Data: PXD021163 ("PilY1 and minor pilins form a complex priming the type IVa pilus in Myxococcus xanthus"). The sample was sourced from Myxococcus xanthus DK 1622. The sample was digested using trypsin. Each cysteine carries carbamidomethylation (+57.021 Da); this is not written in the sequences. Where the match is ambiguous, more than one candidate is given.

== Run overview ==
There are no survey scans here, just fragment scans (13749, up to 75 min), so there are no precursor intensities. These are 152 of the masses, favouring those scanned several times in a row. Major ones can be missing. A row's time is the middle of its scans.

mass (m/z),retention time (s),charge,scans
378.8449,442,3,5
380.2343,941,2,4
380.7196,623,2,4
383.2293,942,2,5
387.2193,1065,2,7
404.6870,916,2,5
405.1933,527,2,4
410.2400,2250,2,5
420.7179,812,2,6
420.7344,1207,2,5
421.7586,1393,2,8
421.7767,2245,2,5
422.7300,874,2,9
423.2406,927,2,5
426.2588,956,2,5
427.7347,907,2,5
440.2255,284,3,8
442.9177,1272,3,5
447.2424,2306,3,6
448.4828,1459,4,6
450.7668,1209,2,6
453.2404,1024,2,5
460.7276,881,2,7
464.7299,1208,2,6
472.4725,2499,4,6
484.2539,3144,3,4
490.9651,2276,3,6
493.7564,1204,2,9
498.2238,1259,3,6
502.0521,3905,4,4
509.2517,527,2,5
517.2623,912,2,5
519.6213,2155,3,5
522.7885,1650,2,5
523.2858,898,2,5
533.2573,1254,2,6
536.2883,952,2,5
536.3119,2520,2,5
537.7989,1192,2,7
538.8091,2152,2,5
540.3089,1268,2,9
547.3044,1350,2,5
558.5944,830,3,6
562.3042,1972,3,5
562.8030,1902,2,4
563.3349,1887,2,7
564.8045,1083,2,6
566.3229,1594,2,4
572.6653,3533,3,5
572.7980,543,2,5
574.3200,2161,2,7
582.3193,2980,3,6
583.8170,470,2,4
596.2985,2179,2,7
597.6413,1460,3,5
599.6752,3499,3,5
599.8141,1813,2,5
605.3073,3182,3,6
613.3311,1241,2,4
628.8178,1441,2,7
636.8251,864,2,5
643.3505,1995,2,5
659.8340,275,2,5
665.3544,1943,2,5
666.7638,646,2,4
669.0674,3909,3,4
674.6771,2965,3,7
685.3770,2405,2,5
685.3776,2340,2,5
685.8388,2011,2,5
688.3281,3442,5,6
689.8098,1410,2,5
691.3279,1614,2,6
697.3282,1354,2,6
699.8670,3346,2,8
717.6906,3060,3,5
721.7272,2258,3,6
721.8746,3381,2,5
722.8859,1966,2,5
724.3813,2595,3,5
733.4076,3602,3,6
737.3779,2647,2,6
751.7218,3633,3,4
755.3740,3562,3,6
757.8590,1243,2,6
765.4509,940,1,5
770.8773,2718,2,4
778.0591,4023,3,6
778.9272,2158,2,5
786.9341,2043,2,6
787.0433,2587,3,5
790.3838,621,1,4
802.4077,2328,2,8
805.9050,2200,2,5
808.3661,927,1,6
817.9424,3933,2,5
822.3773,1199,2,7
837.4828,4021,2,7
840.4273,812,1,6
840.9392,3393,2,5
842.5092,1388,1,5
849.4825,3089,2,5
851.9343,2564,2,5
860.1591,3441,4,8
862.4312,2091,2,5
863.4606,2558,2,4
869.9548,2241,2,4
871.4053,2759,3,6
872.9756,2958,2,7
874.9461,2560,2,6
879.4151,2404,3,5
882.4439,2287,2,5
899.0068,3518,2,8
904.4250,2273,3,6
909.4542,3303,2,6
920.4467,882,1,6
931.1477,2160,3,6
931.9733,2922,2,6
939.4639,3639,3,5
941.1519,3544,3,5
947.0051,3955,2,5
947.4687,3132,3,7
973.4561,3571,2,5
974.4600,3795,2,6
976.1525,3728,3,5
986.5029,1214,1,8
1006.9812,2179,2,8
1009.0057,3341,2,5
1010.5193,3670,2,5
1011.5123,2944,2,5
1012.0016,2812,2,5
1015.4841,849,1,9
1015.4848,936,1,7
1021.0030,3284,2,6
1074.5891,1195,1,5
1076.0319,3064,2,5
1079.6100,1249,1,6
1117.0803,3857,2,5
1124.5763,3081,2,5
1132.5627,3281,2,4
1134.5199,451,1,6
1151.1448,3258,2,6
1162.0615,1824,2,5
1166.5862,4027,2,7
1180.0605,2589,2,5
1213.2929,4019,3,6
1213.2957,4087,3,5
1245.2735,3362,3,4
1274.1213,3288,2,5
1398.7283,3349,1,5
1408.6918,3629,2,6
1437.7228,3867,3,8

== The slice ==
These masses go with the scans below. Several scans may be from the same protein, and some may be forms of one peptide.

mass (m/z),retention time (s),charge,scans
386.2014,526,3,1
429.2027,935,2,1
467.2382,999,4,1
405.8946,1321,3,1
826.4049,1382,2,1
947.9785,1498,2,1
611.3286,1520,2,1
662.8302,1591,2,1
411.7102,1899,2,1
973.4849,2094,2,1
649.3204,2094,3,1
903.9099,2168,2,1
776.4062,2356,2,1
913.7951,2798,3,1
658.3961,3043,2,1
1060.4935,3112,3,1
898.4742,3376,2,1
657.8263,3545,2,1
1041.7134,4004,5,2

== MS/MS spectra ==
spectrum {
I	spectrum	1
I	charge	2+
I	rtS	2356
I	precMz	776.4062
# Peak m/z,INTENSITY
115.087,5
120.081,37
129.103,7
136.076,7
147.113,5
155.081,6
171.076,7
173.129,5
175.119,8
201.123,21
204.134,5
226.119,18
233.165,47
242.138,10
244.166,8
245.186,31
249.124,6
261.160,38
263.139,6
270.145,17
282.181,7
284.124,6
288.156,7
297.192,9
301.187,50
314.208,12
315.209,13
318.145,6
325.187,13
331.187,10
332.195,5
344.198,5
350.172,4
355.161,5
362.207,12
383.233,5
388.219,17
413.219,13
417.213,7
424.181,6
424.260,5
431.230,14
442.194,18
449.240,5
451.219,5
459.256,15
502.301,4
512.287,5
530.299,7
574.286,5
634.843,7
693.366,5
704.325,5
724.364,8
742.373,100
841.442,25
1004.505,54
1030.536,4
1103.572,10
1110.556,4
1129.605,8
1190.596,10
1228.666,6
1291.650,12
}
Annotated peaks: 147.113 [y1 +K]; 204.134 [y2 +G]; 301.187 [y3 +P]; 388.219 [y4 +S]; 459.256 [y5 +A]; 574.286 [y6 +D]; 742.373 [y8 +PA]; 841.442 [y9 +V]; 1004.505 [y10 +Y]; 1103.572 [y11 +V]; 1190.596 [y12 +S]; 1291.650 [y13 +T]; 261.160 [b2 +LF]; 362.207 [b3 +T]; 449.240 [b4 +S]; 129.103 [y1-H2O]; 724.364 [y8-H2O]; 344.198 [b3-H2O]; 431.230 [b4-H2O]; 530.299 [b5-H2O]; 693.366 [b6-H2O]; 233.165 [a2]; 155.081 [internal-PG]; 249.124 [internal-FT]; 263.139 [internal-VY]; 270.145 [internal-TSV-H2O]; 284.124 [internal-PAD]; 288.156 [internal-TSV]; 350.172 [internal-SVY]; 355.161 [internal-PADA]; 442.194 [internal-PADAS]; 451.219 [internal-TSVY]; 120.081 [Imm-F]; 136.076 [Imm-Y]
Leading candidate: LFTSVYVPADASPGK
Certainty: confident
Protein: Hydrolase, CocE/NonD family (MXAN_3810, Q1D5T1)

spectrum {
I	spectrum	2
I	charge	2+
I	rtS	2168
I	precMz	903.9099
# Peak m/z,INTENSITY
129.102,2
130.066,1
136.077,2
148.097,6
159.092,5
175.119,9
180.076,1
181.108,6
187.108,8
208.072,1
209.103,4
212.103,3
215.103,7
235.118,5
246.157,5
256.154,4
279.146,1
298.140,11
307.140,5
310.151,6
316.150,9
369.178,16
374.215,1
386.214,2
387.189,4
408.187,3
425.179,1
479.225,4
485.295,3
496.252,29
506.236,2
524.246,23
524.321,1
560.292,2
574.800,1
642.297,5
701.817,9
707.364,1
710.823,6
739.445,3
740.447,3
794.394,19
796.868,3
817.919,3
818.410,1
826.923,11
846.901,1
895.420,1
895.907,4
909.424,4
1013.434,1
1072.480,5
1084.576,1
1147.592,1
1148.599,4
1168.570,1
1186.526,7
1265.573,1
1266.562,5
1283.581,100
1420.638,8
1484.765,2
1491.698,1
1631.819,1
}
Annotated peaks: 175.119 [y1 +R]; 246.157 [y2 +A]; 374.215 [y3 +Q]; 560.292 [y4 +W]; 707.364 [y5 +F]; 794.394 [y6 +S]; 909.424 [y7 +D]; 1072.480 [y8 +Y]; 1186.526 [y9 +N]; 1283.581 [y10 +P]; 642.297 [y10++]; 1420.638 [y11 +H]; 710.823 [y11++]; 796.868 [y13++ +TA]; 215.103 [b2 +DV]; 316.150 [b3 +T]; 387.189 [b4 +A]; 524.246 [b5 +H]; 1013.434 [b9]; 1265.573 [y10-H2O]; 1266.562 [y10-NH3]; 701.817 [y11-H2O++]; 298.140 [b3-H2O]; 369.178 [b4-H2O]; 506.236 [b5-H2O]; 187.108 [a2]; 496.252 [a5]; 181.108 [internal-AH-CO]; 209.103 [internal-AH]; 212.103 [internal-PN]; 235.118 [internal-HP]; 310.151 [internal-TAH]; 136.077 [Imm-Y]; 159.092 [Imm-W]
Leading candidate: DVTAHPNYDSFWQAR
Certainty: confident
Protein: Hydrolase, CocE/NonD family (MXAN_3810, Q1D5T1)

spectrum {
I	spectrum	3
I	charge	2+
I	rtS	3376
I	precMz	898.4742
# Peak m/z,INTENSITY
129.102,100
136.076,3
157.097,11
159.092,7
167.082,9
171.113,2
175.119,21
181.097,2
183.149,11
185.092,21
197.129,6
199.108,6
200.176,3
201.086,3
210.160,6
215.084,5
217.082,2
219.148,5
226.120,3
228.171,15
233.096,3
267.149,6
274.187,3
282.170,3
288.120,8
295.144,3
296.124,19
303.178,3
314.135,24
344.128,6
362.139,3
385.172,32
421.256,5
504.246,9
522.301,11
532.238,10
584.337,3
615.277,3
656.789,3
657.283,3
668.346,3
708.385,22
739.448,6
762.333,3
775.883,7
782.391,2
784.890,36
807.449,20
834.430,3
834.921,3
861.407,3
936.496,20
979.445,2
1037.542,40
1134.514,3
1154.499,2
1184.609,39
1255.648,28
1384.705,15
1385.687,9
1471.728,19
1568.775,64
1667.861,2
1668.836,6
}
Annotated peaks: 175.119 [y1 +R]; 274.187 [y2 +V]; 421.256 [y3 +F]; 522.301 [y4 +T]; 708.385 [y5 +W]; 807.449 [y6 +V]; 936.496 [y7 +E]; 1037.542 [y8 +T]; 1184.609 [y9 +F]; 1255.648 [y10 +A]; 1384.705 [y11 +E]; 1471.728 [y12 +S]; 1568.775 [y13 +P]; 784.890 [y13++]; 1667.861 [y14 +V]; 834.430 [y14++]; 228.171 [b2 +KV]; 775.883 [y13-H2O++]; 210.160 [b2-H2O]; 200.176 [a2]; 157.097 [internal-PS-CO]; 167.082 [internal-PS-H2O]; 185.092 [internal-PS]; 197.129 [internal-VP]; 201.086 [internal-EA]; 217.082 [internal-SE]; 288.120 [internal-SEA]; 296.124 [internal-PSE-H2O]; 314.135 [internal-PSE]; 385.172 [internal-PSEA]; 532.238 [internal-PSEAF]; 159.092 [Imm-W]
Leading candidate: KVPSEAFTEVWTFVR
Certainty: confident
Protein: Tim44-like domain-containing protein (MXAN_3756, Q1D5Y5)

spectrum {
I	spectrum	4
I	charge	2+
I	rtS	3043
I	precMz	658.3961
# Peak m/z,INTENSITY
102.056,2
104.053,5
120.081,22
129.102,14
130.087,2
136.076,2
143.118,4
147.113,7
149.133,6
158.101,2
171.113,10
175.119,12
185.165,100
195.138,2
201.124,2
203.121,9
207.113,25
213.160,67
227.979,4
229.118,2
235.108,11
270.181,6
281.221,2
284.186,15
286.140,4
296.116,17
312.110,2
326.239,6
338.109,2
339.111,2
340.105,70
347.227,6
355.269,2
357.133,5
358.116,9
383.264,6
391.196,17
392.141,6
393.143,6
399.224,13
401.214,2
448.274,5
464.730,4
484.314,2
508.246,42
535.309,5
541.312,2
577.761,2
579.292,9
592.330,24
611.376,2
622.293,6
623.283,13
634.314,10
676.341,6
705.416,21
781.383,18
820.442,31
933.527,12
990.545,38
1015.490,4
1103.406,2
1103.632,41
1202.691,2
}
Annotated peaks: 147.113 [y1 +K]; 347.227 [y3 +SI]; 448.274 [y4 +T]; 535.309 [y5 +S]; 592.330 [y6 +G]; 705.416 [y7 +I]; 820.442 [y8 +D]; 933.527 [y9 +L]; 990.545 [y10 +G]; 1103.632 [y11 +L]; 1202.691 [y12 +V]; 213.160 [b2 +LV]; 326.239 [b3 +L]; 383.264 [b4 +G]; 611.376 [b6 +LD]; 129.102 [y1-H2O]; 130.087 [y1-NH3]; 185.165 [a2]; 355.269 [a4]; 143.118 [internal-LG-CO]; 171.113 [internal-LG]; 201.124 [internal-SI]; 229.118 [internal-LD]; 270.181 [internal-VLG]; 286.140 [internal-GLD]; 399.224 [internal-LGLD]
Leading candidate: LVLGLDIGSTSIK
Certainty: confident
Protein: Type IV pilus biogenesis protein PilM (pilM, Q1D0B0)

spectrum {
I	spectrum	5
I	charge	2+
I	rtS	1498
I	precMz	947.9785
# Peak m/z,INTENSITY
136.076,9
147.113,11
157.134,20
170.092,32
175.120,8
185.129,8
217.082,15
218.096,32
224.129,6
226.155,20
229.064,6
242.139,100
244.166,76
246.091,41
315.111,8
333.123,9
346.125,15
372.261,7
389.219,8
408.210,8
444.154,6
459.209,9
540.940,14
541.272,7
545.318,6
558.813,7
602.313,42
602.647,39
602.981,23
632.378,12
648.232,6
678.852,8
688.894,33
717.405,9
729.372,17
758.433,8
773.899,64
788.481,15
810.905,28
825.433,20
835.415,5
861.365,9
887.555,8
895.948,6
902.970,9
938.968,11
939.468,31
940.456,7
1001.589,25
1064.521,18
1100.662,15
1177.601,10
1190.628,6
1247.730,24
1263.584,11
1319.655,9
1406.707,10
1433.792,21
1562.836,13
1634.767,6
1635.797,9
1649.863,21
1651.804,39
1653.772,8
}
Annotated peaks: 147.113 [y1 +K]; 244.166 [y2 +P]; 372.261 [y3 +K]; 632.378 [y5 +PY]; 788.481 [y6 +R]; 887.555 [y7 +V]; 1001.589 [y8 +N]; 1100.662 [y9 +V]; 1247.730 [y10 +F]; 688.894 [y11++ +E]; 1433.792 [y12 +G]; 717.405 [y12++]; 1562.836 [y13 +E]; 1649.863 [y14 +S]; 825.433 [y14++]; 246.091 [b2 +NM]; 333.123 [b3 +S]; 648.232 [b6 +EGE]; 1263.584 [b11]; 1651.804 [b14 +PYK]; 226.155 [y2-H2O]; 229.064 [b2-NH3]; 315.111 [b3-H2O]; 444.154 [b4-H2O]; 1634.767 [b14-NH3]; 218.096 [a2]; 938.968 [parent-H2O++]; 939.468 [parent-NH3++]; 217.082 [internal-SE]; 389.219 [internal-PYK]; 545.318 [internal-RPYK]; 136.076 [Imm-Y]
Leading candidate: NMSEGEFVNVRPYKPK
Certainty: confident
Protein: Hydrolase, CocE/NonD family (MXAN_3810, Q1D5T1)

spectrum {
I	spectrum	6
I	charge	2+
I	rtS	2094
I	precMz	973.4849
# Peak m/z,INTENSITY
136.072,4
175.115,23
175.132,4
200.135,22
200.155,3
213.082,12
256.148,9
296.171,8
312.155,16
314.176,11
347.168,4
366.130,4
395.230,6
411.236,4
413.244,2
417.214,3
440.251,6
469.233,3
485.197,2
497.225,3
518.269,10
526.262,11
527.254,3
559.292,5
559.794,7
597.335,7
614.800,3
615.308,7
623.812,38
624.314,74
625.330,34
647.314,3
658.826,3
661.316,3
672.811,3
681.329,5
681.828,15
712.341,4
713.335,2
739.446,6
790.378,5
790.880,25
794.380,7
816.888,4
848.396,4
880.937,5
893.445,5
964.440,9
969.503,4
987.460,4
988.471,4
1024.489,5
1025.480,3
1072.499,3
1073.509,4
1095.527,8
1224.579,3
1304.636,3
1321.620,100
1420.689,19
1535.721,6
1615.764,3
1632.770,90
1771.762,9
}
Annotated peaks: 518.269 [y5]; 647.314 [y6 +E]; 794.380 [y7 +F]; 893.445 [y8 +V]; 1024.489 [y9 +M]; 1095.527 [y10 +A]; 1224.579 [y11 +E]; 1321.620 [y12 +P]; 661.316 [y12++]; 1420.689 [y13 +V]; 1535.721 [y14 +D]; 1632.770 [y15 +P]; 816.888 [y15++]; 880.937 [y16++ +K]; 411.236 [b5]; 526.262 [b6 +D]; 625.330 [b7 +V]; 527.254 [b11++]; 296.171 [b4-H2O]; 597.335 [a7]; 312.155 [internal-PDV]; 440.251 [internal-KPDV]
Leading candidate: GGAKPDVPEAMVFETGANR
Certainty: fairly confident
Protein: Hydrolase, CocE/NonD family (MXAN_3810, Q1D5T1)

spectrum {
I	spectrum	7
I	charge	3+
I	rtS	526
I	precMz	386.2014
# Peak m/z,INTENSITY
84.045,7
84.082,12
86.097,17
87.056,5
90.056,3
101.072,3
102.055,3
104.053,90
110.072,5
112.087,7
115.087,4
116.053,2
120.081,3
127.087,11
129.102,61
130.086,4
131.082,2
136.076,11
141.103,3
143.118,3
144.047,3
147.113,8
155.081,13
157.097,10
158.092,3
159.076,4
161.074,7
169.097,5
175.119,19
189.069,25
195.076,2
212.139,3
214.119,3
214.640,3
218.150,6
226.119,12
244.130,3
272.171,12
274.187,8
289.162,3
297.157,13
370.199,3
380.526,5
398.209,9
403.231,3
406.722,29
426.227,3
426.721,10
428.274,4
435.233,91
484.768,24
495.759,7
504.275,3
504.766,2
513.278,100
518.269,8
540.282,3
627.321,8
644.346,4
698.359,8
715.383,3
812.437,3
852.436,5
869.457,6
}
Annotated peaks: 175.119 [y1 +R]; 272.171 [y2 +P]; 428.274 [y3 +R]; 214.640 [y3++]; 644.346 [y5 +SE]; 715.383 [y6 +A]; 812.437 [y7 +P]; 406.722 [y7++]; 869.457 [y8 +G]; 435.233 [y8++]; 484.768 [y9++ +V]; 513.278 [y10++ +G]; 189.069 [b2 +MG]; 158.092 [y1-NH3]; 627.321 [y5-NH3]; 698.359 [y6-NH3]; 398.209 [y7-NH3++]; 852.436 [y8-NH3]; 426.227 [y8-H2O++]; 426.721 [y8-NH3++]; 504.275 [y10-H2O++]; 504.766 [y10-NH3++]; 161.074 [a2]; 380.526 [parent-NH3+++]; 127.087 [internal-GP-CO]; 129.102 [internal-GV-CO]; 131.082 [internal-AS-CO]; 141.103 [internal-PA-CO]; 155.081 [internal-GP]; 157.097 [internal-GV]; 159.076 [internal-AS]; 169.097 [internal-PA]; 214.119 [internal-GVG]; 226.119 [internal-GPA]; 84.045 [Imm-E-H2O]; 102.055 [Imm-E]; 104.053 [Imm-M]; 112.087 [Imm-R-NH3]
Leading candidate: MGVGPASERPR
Certainty: confident
Protein: Tim44-like domain-containing protein (MXAN_3756, Q1D5Y5)

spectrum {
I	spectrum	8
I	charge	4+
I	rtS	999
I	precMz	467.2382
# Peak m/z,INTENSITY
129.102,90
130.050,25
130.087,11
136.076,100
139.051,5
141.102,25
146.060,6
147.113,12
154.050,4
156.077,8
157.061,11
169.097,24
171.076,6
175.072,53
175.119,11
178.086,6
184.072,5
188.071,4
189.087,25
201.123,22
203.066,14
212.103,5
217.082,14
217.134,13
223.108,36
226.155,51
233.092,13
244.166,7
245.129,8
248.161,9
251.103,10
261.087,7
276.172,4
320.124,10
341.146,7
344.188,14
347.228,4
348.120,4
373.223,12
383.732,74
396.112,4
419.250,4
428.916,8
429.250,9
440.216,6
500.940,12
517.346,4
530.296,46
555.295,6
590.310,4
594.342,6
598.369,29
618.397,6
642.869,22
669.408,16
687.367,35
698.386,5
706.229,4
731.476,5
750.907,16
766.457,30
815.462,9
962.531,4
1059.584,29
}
Annotated peaks: 147.113 [y1 +K]; 248.161 [y2 +T]; 347.228 [y3 +V]; 590.310 [y5 +NE]; 687.367 [y6 +P]; 344.188 [y6++]; 815.462 [y7 +K]; 962.531 [y8 +F]; 1059.584 [y9 +P]; 530.296 [y9++]; 594.342 [y10++ +K]; 642.869 [y11++ +P]; 428.916 [y11+++]; 750.907 [y13++ +SE]; 500.940 [y13+++]; 555.295 [y14+++ +Y]; 203.066 [b2 +DS]; 129.102 [y1-H2O]; 130.087 [y1-NH3]; 698.386 [y12-H2O++]; 348.120 [b3-H2O]; 175.072 [a2]; 341.146 [internal-PNE]; 373.223 [internal-KPF]; 440.216 [internal-PNEV]; 598.369 [internal-PKPFK]; 136.076 [Imm-Y]; 429.250 [y11+++ iso1]
Leading candidate: DSYSEPKPFKPNEVTK
Certainty: confident
Protein: Hydrolase, CocE/NonD family (MXAN_3810, Q1D5T1)

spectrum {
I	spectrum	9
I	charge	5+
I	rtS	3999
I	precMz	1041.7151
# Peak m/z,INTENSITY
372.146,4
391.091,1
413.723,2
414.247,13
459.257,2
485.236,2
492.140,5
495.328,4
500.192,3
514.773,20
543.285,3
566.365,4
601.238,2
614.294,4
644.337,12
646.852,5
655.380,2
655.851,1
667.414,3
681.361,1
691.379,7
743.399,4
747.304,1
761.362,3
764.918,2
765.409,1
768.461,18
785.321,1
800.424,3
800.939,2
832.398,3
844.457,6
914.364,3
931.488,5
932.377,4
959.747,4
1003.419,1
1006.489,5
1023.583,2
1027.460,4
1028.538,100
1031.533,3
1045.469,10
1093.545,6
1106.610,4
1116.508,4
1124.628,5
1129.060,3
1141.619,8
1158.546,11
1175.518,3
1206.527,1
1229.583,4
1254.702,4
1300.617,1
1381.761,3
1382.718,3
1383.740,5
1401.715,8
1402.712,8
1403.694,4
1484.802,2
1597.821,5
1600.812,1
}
Annotated peaks: no ion series assigned
Leading candidate: unidentified

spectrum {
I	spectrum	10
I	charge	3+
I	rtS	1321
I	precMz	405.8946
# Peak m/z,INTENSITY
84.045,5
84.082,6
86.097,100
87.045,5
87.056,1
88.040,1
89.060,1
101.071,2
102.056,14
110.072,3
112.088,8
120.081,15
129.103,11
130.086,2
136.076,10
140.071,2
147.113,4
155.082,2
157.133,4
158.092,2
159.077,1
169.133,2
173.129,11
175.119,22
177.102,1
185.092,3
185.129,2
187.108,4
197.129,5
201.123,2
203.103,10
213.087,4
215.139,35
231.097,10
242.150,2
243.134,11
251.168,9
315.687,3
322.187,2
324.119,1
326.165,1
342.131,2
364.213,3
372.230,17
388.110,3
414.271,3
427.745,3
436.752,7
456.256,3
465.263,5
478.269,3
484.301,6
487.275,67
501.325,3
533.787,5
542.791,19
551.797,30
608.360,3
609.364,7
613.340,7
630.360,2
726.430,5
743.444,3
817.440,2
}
Annotated peaks: 175.119 [y1 +R]; 501.325 [y4 +GLR]; 251.168 [y4++]; 315.687 [y5++ +E]; 372.230 [y6++ +L]; 436.752 [y7++ +E]; 487.275 [y8++ +T]; 551.797 [y9++ +E]; 243.134 [b2 +LE]; 158.092 [y1-NH3]; 484.301 [y4-NH3]; 613.340 [y5-NH3]; 726.430 [y6-NH3]; 427.745 [y7-H2O++]; 478.269 [y8-H2O++]; 542.791 [y9-H2O++]; 215.139 [a2]; 203.103 [internal-ET-CO]; 213.087 [internal-ET-H2O]; 231.097 [internal-ET]; 456.256 [internal-EGLR]; 84.045 [Imm-E-H2O]; 86.097 [Imm-L/I]; 102.056 [Imm-E]; 112.088 [Imm-R-NH3]
Leading candidate: LETELEGLRR
Certainty: confident
Protein: Tim44-like domain-containing protein (MXAN_3756, Q1D5Y5)

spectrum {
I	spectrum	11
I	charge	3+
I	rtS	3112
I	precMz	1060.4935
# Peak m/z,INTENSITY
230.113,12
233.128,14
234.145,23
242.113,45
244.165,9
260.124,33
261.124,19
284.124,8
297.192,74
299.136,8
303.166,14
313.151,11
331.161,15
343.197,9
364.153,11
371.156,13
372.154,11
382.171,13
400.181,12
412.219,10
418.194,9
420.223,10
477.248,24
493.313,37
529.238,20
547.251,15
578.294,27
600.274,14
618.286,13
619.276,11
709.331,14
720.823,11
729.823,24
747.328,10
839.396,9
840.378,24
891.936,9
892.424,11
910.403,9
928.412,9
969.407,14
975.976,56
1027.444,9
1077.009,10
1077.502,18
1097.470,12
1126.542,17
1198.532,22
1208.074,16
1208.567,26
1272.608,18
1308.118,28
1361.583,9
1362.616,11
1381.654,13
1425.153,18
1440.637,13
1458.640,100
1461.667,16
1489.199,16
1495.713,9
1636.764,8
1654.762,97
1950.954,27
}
Annotated peaks: 234.145 [y2 +SK]; 420.223 [y3 +W]; 477.248 [y4 +G]; 578.294 [y5 +T]; 709.331 [y6 +M]; 840.378 [y7 +M]; 969.407 [y8 +E]; 1097.470 [y9 +Q]; 1198.532 [y10 +T]; 1361.583 [y11 +Y]; 1458.640 [y12 +P]; 729.823 [y12++]; 1654.762 [y14 +PV]; 891.936 [y15++ +K]; 1950.954 [y17 +PA]; 975.976 [y17++]; 1077.009 [y19++ +SD]; 1126.542 [y20++ +V]; 1208.074 [y21++ +Y]; 1272.608 [y22++ +E]; 1308.118 [y23++ +A]; 1381.654 [y24++ +F]; 1425.153 [y25++ +S]; 1489.199 [y27++ +GA]; 260.124 [b3 +TTG]; 331.161 [b4 +A]; 418.194 [b5 +S]; 928.412 [b9]; 1440.637 [y12-H2O]; 720.823 [y12-H2O++]; 1636.764 [y14-H2O]; 242.113 [b3-H2O]; 313.151 [b4-H2O]; 400.181 [b5-H2O]; 547.251 [b6-H2O]; 618.286 [b7-H2O]; 747.328 [b8-H2O]; 910.403 [b9-H2O]; 303.166 [a4]; 230.113 [internal-TQ]; 233.128 [internal-PY-CO]; 261.124 [internal-PY]; 284.124 [internal-DPA]; 297.192 [internal-PAK]; 364.153 [internal-AEY]; 371.156 [internal-SDPA]; 412.219 [internal-DPAK]; 493.313 [internal-PAKPV]; 619.276 [internal-PYTQE]; 1077.502 [y19++ iso1]; 1208.567 [y21++ iso1]
Leading candidate: TTGASFAEYVSDPAKPVPYTQEMMTGWSK
Certainty: confident
Protein: Hydrolase, CocE/NonD family (MXAN_3810, Q1D5T1)

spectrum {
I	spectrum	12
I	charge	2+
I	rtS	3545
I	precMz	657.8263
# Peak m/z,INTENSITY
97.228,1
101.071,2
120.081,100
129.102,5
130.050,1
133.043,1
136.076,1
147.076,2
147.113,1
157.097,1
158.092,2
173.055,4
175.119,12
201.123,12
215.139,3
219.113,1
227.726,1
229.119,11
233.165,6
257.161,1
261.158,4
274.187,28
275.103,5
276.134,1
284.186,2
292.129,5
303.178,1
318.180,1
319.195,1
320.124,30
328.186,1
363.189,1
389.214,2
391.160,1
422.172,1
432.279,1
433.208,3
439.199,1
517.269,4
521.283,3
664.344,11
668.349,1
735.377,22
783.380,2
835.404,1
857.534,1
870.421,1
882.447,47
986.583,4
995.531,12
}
Annotated peaks: 175.119 [y1 +R]; 274.187 [y2 +V]; 389.214 [y3 +D]; 517.269 [y4 +Q]; 664.344 [y5 +F]; 735.377 [y6 +A]; 882.447 [y7 +F]; 995.531 [y8 +I]; 173.055 [b2 +DG]; 320.124 [b3 +F]; 433.208 [b4 +I]; 158.092 [y1-NH3]; 257.161 [y2-NH3]; 292.129 [a3]; 219.113 [internal-FA]; 233.165 [internal-FI-CO]; 261.158 [internal-FI]; 276.134 [internal-FQ]; 318.180 [internal-GFI]; 391.160 [internal-FQD]; 101.071 [Imm-Q]; 120.081 [Imm-F]
Leading candidate: DGFIFAFQDVR
Certainty: confident
Protein: Hydrolase, CocE/NonD family (MXAN_3810, Q1D5T1)

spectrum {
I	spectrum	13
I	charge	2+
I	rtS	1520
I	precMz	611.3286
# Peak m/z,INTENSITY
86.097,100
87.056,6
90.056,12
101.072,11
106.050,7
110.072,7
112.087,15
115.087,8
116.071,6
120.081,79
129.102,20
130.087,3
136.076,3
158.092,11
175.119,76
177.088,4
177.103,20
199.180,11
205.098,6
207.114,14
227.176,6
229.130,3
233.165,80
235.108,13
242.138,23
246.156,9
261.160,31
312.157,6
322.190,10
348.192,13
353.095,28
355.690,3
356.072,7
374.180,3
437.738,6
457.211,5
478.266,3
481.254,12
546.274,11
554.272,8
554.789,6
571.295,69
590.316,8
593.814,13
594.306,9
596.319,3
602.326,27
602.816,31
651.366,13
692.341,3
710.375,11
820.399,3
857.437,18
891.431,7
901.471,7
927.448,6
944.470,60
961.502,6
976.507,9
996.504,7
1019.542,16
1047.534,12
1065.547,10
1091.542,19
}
Annotated peaks: 175.119 [y1 +R]; 246.156 [y2 +A]; 571.295 [y5 +PNN]; 437.738 [y7++ +FR]; 961.502 [y8 +S]; 481.254 [y8++]; 554.789 [y9++ +F]; 261.160 [b2 +LF]; 348.192 [b3 +S]; 651.366 [b5 +FR]; 976.507 [b8 +PNN]; 1047.534 [b9 +A]; 158.092 [y1-NH3]; 229.130 [y2-NH3]; 457.211 [y4-NH3]; 554.272 [y5-NH3]; 710.375 [y6-NH3]; 355.690 [y6-NH3++]; 857.437 [y7-NH3]; 944.470 [y8-NH3]; 1091.542 [y9-NH3]; 546.274 [y9-NH3++]; 233.165 [a2]; 1019.542 [a9]; 602.326 [parent-H2O++]; 602.816 [parent-NH3++]; 207.114 [internal-FS-CO]; 235.108 [internal-FS]; 86.097 [Imm-L/I]; 87.056 [Imm-N]; 112.087 [Imm-R-NH3]; 120.081 [Imm-F]
Leading candidate: LFSFRPNNAR
Certainty: confident
Protein: Succinate dehydrogenase cytochrome b558 subunit (sdhC, Q1DDE1)

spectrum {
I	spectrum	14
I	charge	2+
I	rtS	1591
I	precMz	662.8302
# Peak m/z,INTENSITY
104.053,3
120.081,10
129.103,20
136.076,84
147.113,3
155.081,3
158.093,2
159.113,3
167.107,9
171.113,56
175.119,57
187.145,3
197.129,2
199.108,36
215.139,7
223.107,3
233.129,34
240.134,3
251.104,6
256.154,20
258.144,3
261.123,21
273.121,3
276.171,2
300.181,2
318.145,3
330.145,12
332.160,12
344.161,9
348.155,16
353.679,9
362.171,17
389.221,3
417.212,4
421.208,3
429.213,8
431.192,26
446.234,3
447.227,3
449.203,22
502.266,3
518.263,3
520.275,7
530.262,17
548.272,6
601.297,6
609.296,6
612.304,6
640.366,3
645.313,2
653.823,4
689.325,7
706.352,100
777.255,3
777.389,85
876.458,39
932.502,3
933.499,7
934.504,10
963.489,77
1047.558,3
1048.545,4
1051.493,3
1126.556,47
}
Annotated peaks: 175.119 [y1 +R]; 446.234 [y4 +GVD]; 609.296 [y5 +Y]; 706.352 [y6 +P]; 353.679 [y6++]; 777.389 [y7 +A]; 876.458 [y8 +V]; 963.489 [y9 +S]; 1126.556 [y10 +Y]; 612.304 [y11++ +P]; 199.108 [b2 +TP]; 362.171 [b3 +Y]; 449.203 [b4 +S]; 548.272 [b5 +V]; 158.093 [y1-NH3]; 273.121 [y2-NH3]; 429.213 [y4-NH3]; 689.325 [y6-NH3]; 344.161 [b3-H2O]; 431.192 [b4-H2O]; 530.262 [b5-H2O]; 601.297 [b6-H2O]; 171.113 [a2]; 421.208 [a4]; 520.275 [a5]; 653.823 [parent-H2O++]; 223.107 [internal-YS-CO]; 233.129 [internal-PY-CO]; 240.134 [internal-SVA-H2O]; 251.104 [internal-YS]; 258.144 [internal-SVA]; 261.123 [internal-PY]; 318.145 [internal-PYG]; 330.145 [internal-PYS-H2O]; 332.160 [internal-APY]; 348.155 [internal-PYS]; 417.212 [internal-PYGV]; 447.227 [internal-PYSV]; 518.263 [internal-PYSVA]; 136.076 [Imm-Y]
Leading candidate: TPYSVAPYGVDR
Certainty: confident
Protein: Hydrolase, CocE/NonD family (MXAN_3810, Q1D5T1)

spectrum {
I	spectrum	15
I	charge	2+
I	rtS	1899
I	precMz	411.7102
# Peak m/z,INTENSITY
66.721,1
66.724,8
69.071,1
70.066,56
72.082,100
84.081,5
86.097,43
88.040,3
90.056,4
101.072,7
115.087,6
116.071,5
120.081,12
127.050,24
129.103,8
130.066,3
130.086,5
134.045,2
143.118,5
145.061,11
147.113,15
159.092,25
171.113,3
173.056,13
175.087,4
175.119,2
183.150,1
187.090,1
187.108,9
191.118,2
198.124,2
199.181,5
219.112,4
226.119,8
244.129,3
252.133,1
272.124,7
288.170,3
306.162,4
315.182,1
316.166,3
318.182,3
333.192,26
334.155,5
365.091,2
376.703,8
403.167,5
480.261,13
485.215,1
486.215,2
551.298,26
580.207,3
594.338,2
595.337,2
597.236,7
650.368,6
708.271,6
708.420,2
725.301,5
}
Annotated peaks: 147.113 [y1 +K]; 333.192 [y2 +W]; 480.261 [y3 +F]; 551.298 [y4 +A]; 650.368 [y5 +V]; 173.056 [b2 +GD]; 272.124 [b3 +V]; 129.103 [y1-H2O]; 130.086 [y1-NH3]; 315.182 [y2-H2O]; 316.166 [y2-NH3]; 145.061 [a2]; 244.129 [a3]; 143.118 [internal-VA-CO]; 171.113 [internal-VA]; 191.118 [internal-AF-CO]; 219.112 [internal-AF]; 306.162 [internal-FW-CO]; 318.182 [internal-VAF]; 334.155 [internal-FW]; 72.082 [Imm-V]; 84.081 [Imm-K-NH3]; 88.040 [Imm-D]; 120.081 [Imm-F]; 159.092 [Imm-W]
Leading candidate: GDVAFWK
Certainty: confident
Protein: Hydrolase, CocE/NonD family (MXAN_3810, Q1D5T1)

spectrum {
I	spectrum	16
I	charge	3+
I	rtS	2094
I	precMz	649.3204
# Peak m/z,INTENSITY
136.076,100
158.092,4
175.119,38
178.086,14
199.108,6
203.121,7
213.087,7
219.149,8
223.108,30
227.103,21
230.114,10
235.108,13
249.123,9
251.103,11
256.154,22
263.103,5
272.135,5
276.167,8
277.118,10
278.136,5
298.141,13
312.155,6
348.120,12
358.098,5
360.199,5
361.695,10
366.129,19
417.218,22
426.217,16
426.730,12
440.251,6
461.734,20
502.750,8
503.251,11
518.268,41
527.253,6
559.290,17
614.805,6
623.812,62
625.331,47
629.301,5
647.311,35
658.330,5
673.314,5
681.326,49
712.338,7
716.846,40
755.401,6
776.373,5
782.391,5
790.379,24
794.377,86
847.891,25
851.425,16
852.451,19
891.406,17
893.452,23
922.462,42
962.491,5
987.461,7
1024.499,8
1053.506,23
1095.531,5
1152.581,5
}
Same neutral mass as scan 6, at another charge and at about the same time. Shared peaks include scan 6's b7, b11++, y5, y6, y7, y8, y9 and y10.
Annotated peaks: 175.119 [y1 +R]; 360.199 [y3 +AN]; 417.218 [y4 +G]; 518.268 [y5 +T]; 647.311 [y6 +E]; 794.377 [y7 +F]; 893.452 [y8 +V]; 1024.499 [y9 +M]; 1095.531 [y10 +A]; 625.331 [b7]; 361.695 [b8++ +P]; 851.425 [b9 +E]; 426.217 [b9++]; 922.462 [b10 +A]; 461.734 [b10++]; 1053.506 [b11 +M]; 527.253 [b11++]; 1152.581 [b12 +V]; 272.135 [y2-NH3]; 629.301 [y6-H2O]; 776.373 [y7-H2O]; 158.092 [a3]; 199.108 [internal-PE-CO]; 213.087 [internal-PD]; 227.103 [internal-PE]; 230.114 [internal-TGA]; 249.123 [internal-FE-CO]; 277.118 [internal-FE]; 298.141 [internal-PEA]; 312.155 [internal-PDV]; 440.251 [internal-KPDV]
Leading candidate: GGAKPDVPEAMVFETGANR
Certainty: confident
Protein: Hydrolase, CocE/NonD family (MXAN_3810, Q1D5T1)

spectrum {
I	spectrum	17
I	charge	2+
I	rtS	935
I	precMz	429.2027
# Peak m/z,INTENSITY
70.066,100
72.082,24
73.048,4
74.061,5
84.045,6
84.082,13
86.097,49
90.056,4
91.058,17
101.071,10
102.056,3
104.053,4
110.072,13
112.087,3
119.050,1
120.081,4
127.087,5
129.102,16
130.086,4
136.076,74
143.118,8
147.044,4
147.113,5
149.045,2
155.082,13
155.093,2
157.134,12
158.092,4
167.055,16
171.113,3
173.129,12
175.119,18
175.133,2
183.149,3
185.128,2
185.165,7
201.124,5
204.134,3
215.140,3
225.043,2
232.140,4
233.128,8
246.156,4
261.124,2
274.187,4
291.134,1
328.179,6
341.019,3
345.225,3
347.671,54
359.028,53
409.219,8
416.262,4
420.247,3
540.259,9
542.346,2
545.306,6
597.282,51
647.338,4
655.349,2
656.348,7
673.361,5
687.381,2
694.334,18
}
Annotated peaks: 175.119 [y1 +R]; 246.156 [y2 +A]; 409.219 [y3 +Y]; 540.259 [y4 +M]; 597.282 [y5 +G]; 694.334 [y6 +P]; 347.671 [y6++]; 261.124 [b2 +YP]; 158.092 [y1-NH3]; 233.128 [a2]; 127.087 [internal-PG-CO]; 155.082 [internal-PG]; 70.066 [Imm-P]; 104.053 [Imm-M]; 112.087 [Imm-R-NH3]; 136.076 [Imm-Y]
Leading candidate: YPGMYAR
Certainty: confident
Protein: Peptidase, S1A (Chymotrypsin) subfamily (MXAN_1650, Q1DBS1)

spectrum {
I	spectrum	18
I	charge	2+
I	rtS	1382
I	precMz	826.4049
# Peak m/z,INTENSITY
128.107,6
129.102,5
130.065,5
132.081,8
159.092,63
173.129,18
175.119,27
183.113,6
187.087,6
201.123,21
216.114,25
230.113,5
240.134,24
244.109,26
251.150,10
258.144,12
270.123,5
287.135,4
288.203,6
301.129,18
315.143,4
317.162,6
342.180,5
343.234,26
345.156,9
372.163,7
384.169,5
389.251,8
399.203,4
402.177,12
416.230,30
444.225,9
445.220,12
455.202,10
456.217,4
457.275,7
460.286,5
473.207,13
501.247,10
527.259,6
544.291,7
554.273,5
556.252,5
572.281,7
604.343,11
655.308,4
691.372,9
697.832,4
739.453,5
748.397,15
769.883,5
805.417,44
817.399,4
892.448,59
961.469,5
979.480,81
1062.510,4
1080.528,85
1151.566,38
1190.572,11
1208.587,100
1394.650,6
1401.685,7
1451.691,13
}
Annotated peaks: 175.119 [y1 +R]; 288.203 [y2 +L]; 389.251 [y3 +T]; 460.286 [y4 +A]; 604.343 [y6 +GS]; 691.372 [y7 +S]; 748.397 [y8 +G]; 805.417 [y9 +G]; 892.448 [y10 +S]; 979.480 [y11 +S]; 1080.528 [y12 +T]; 1151.566 [y13 +A]; 1208.587 [y14 +G]; 697.832 [y15++ +W]; 1451.691 [y16 +G]; 201.123 [b2 +VT]; 258.144 [b3 +G]; 444.225 [b4 +W]; 501.247 [b5 +G]; 572.281 [b6 +A]; 961.469 [y11-H2O]; 1062.510 [y12-H2O]; 1190.572 [y14-H2O]; 183.113 [b2-H2O]; 240.134 [b3-H2O]; 554.273 [b6-H2O]; 173.129 [a2]; 416.230 [a4]; 544.291 [a6]; 817.399 [parent-H2O++]; 216.114 [internal-GW-CO]; 230.113 [internal-GAT]; 244.109 [internal-GW]; 301.129 [internal-GWG]; 315.143 [internal-WGA]; 345.156 [internal-TGW]; 402.177 [internal-TGWG]; 159.092 [Imm-W]
Leading candidate: VTGWGATSSGGSGSATLR
Certainty: confident
Protein: Peptidase, S1A (Chymotrypsin) subfamily (MXAN_1650, Q1DBS1)

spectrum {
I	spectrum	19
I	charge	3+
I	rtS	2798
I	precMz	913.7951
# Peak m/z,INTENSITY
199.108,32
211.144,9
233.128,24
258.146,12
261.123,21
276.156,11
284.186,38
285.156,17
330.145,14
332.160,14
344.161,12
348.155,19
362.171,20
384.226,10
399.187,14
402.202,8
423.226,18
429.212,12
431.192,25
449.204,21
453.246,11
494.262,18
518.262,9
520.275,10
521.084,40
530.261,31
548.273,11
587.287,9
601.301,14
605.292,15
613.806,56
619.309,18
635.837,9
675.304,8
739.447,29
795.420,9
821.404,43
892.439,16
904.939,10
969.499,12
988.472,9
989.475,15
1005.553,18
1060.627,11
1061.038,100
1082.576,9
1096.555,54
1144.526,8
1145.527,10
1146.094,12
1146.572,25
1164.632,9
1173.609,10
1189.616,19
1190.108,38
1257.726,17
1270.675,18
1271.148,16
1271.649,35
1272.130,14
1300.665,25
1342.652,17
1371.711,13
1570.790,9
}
Compared with scan 14, this peptide measures about 1414.72 Da heavier. Shared peaks include scan 14's b2, b3, b4 and b5. Moved by the same mass, divided by the ion's charge: scan 14's y6++ to 1061.038 (y19++ here).
Annotated peaks: 276.156 [y2 +EK]; 423.226 [y3 +F]; 494.262 [y4 +A]; 821.404 [y7 +PTE]; 892.439 [y8 +A]; 1173.609 [y11 +PAL]; 1270.675 [y12 +P]; 635.837 [y12++]; 795.420 [y14++ +RY]; 1061.038 [y19++]; 1096.555 [y20++ +A]; 1146.094 [y21++ +V]; 1189.616 [y22++ +S]; 1271.148 [y23++ +Y]; 199.108 [b2 +TP]; 362.171 [b3 +Y]; 449.204 [b4 +S]; 548.273 [b5 +V]; 619.309 [b6 +A]; 258.146 [y2-H2O]; 605.292 [y5-H2O]; 402.202 [y7-H2O++]; 344.161 [b3-H2O]; 431.192 [b4-H2O]; 530.261 [b5-H2O]; 601.301 [b6-H2O]; 520.275 [a5]; 233.128 [internal-PY-CO]; 261.123 [internal-PY]; 330.145 [internal-PYS-H2O]; 332.160 [internal-APY]; 348.155 [internal-PYS]; 399.187 [internal-APTE]; 429.212 [internal-YPPA]; 518.262 [internal-PYSVA]; 675.304 [internal-PTEAFE]; 1190.108 [y22++ iso1]; 1271.649 [y23++ iso1]
Leading candidate: TPYSVAPYGVDRYPPALAPTEAFEK
Certainty: confident
Protein: Hydrolase, CocE/NonD family (MXAN_3810, Q1D5T1)

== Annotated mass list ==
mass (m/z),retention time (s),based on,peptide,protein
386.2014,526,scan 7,MGVGPASERPR,Tim44-like domain-containing protein (Q1D5Y5)
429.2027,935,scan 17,YPGMYAR,"Peptidase, S1A (Chymotrypsin) subfamily (Q1DBS1)"
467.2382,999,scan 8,DSYSEPKPFKPNEVTK,"Hydrolase, CocE/NonD family (Q1D5T1)"
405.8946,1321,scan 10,LETELEGLRR,Tim44-like domain-containing protein (Q1D5Y5)
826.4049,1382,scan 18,VTGWGATSSGGSGSATLR,"Peptidase, S1A (Chymotrypsin) subfamily (Q1DBS1)"
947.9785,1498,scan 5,NMSEGEFVNVRPYKPK,"Hydrolase, CocE/NonD family (Q1D5T1)"
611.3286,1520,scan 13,LFSFRPNNAR,sdhC
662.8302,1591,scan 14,TPYSVAPYGVDR,"Hydrolase, CocE/NonD family (Q1D5T1)"
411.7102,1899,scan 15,GDVAFWK,"Hydrolase, CocE/NonD family (Q1D5T1)"
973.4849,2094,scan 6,GGAKPDVPEAMVFETGANR,"Hydrolase, CocE/NonD family (Q1D5T1)"
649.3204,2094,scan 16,GGAKPDVPEAMVFETGANR,"Hydrolase, CocE/NonD family (Q1D5T1)"
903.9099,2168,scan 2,DVTAHPNYDSFWQAR,"Hydrolase, CocE/NonD family (Q1D5T1)"
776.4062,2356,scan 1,LFTSVYVPADASPGK,"Hydrolase, CocE/NonD family (Q1D5T1)"
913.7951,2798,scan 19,TPYSVAPYGVDRYPPALAPTEAFEK,"Hydrolase, CocE/NonD family (Q1D5T1)"
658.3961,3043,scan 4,LVLGLDIGSTSIK,pilM
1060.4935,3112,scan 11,TTGASFAEYVSDPAKPVPYTQEMMTGWSK,"Hydrolase, CocE/NonD family (Q1D5T1)"
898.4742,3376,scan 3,KVPSEAFTEVWTFVR,Tim44-like domain-containing protein (Q1D5Y5)
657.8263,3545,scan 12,DGFIFAFQDVR,"Hydrolase, CocE/NonD family (Q1D5T1)"
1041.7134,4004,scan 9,unknown,-

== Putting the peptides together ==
- Scans 1, 2, 5, 6, 8, 11, 12, 14, 15, 16 and 19: 10 peptides of Hydrolase, CocE/NonD family (MXAN_3810, Q1D5T1). These scans cover residues 62-76, 85-120, 123-138, 270-291, 382-400, 432-460 and 554-569 of its 645 residues.
- Scans 3, 7 and 10: 3 peptides of Tim44-like domain-containing protein (MXAN_3756, Q1D5Y5). These scans cover residues 245-259, 376-385 and 425-435 of its 654 residues.
- Scans 17 and 18: 2 peptides of Peptidase, S1A (Chymotrypsin) subfamily (MXAN_1650, Q1DBS1). These scans cover residues 166-183 and 252-258 of its 377 residues.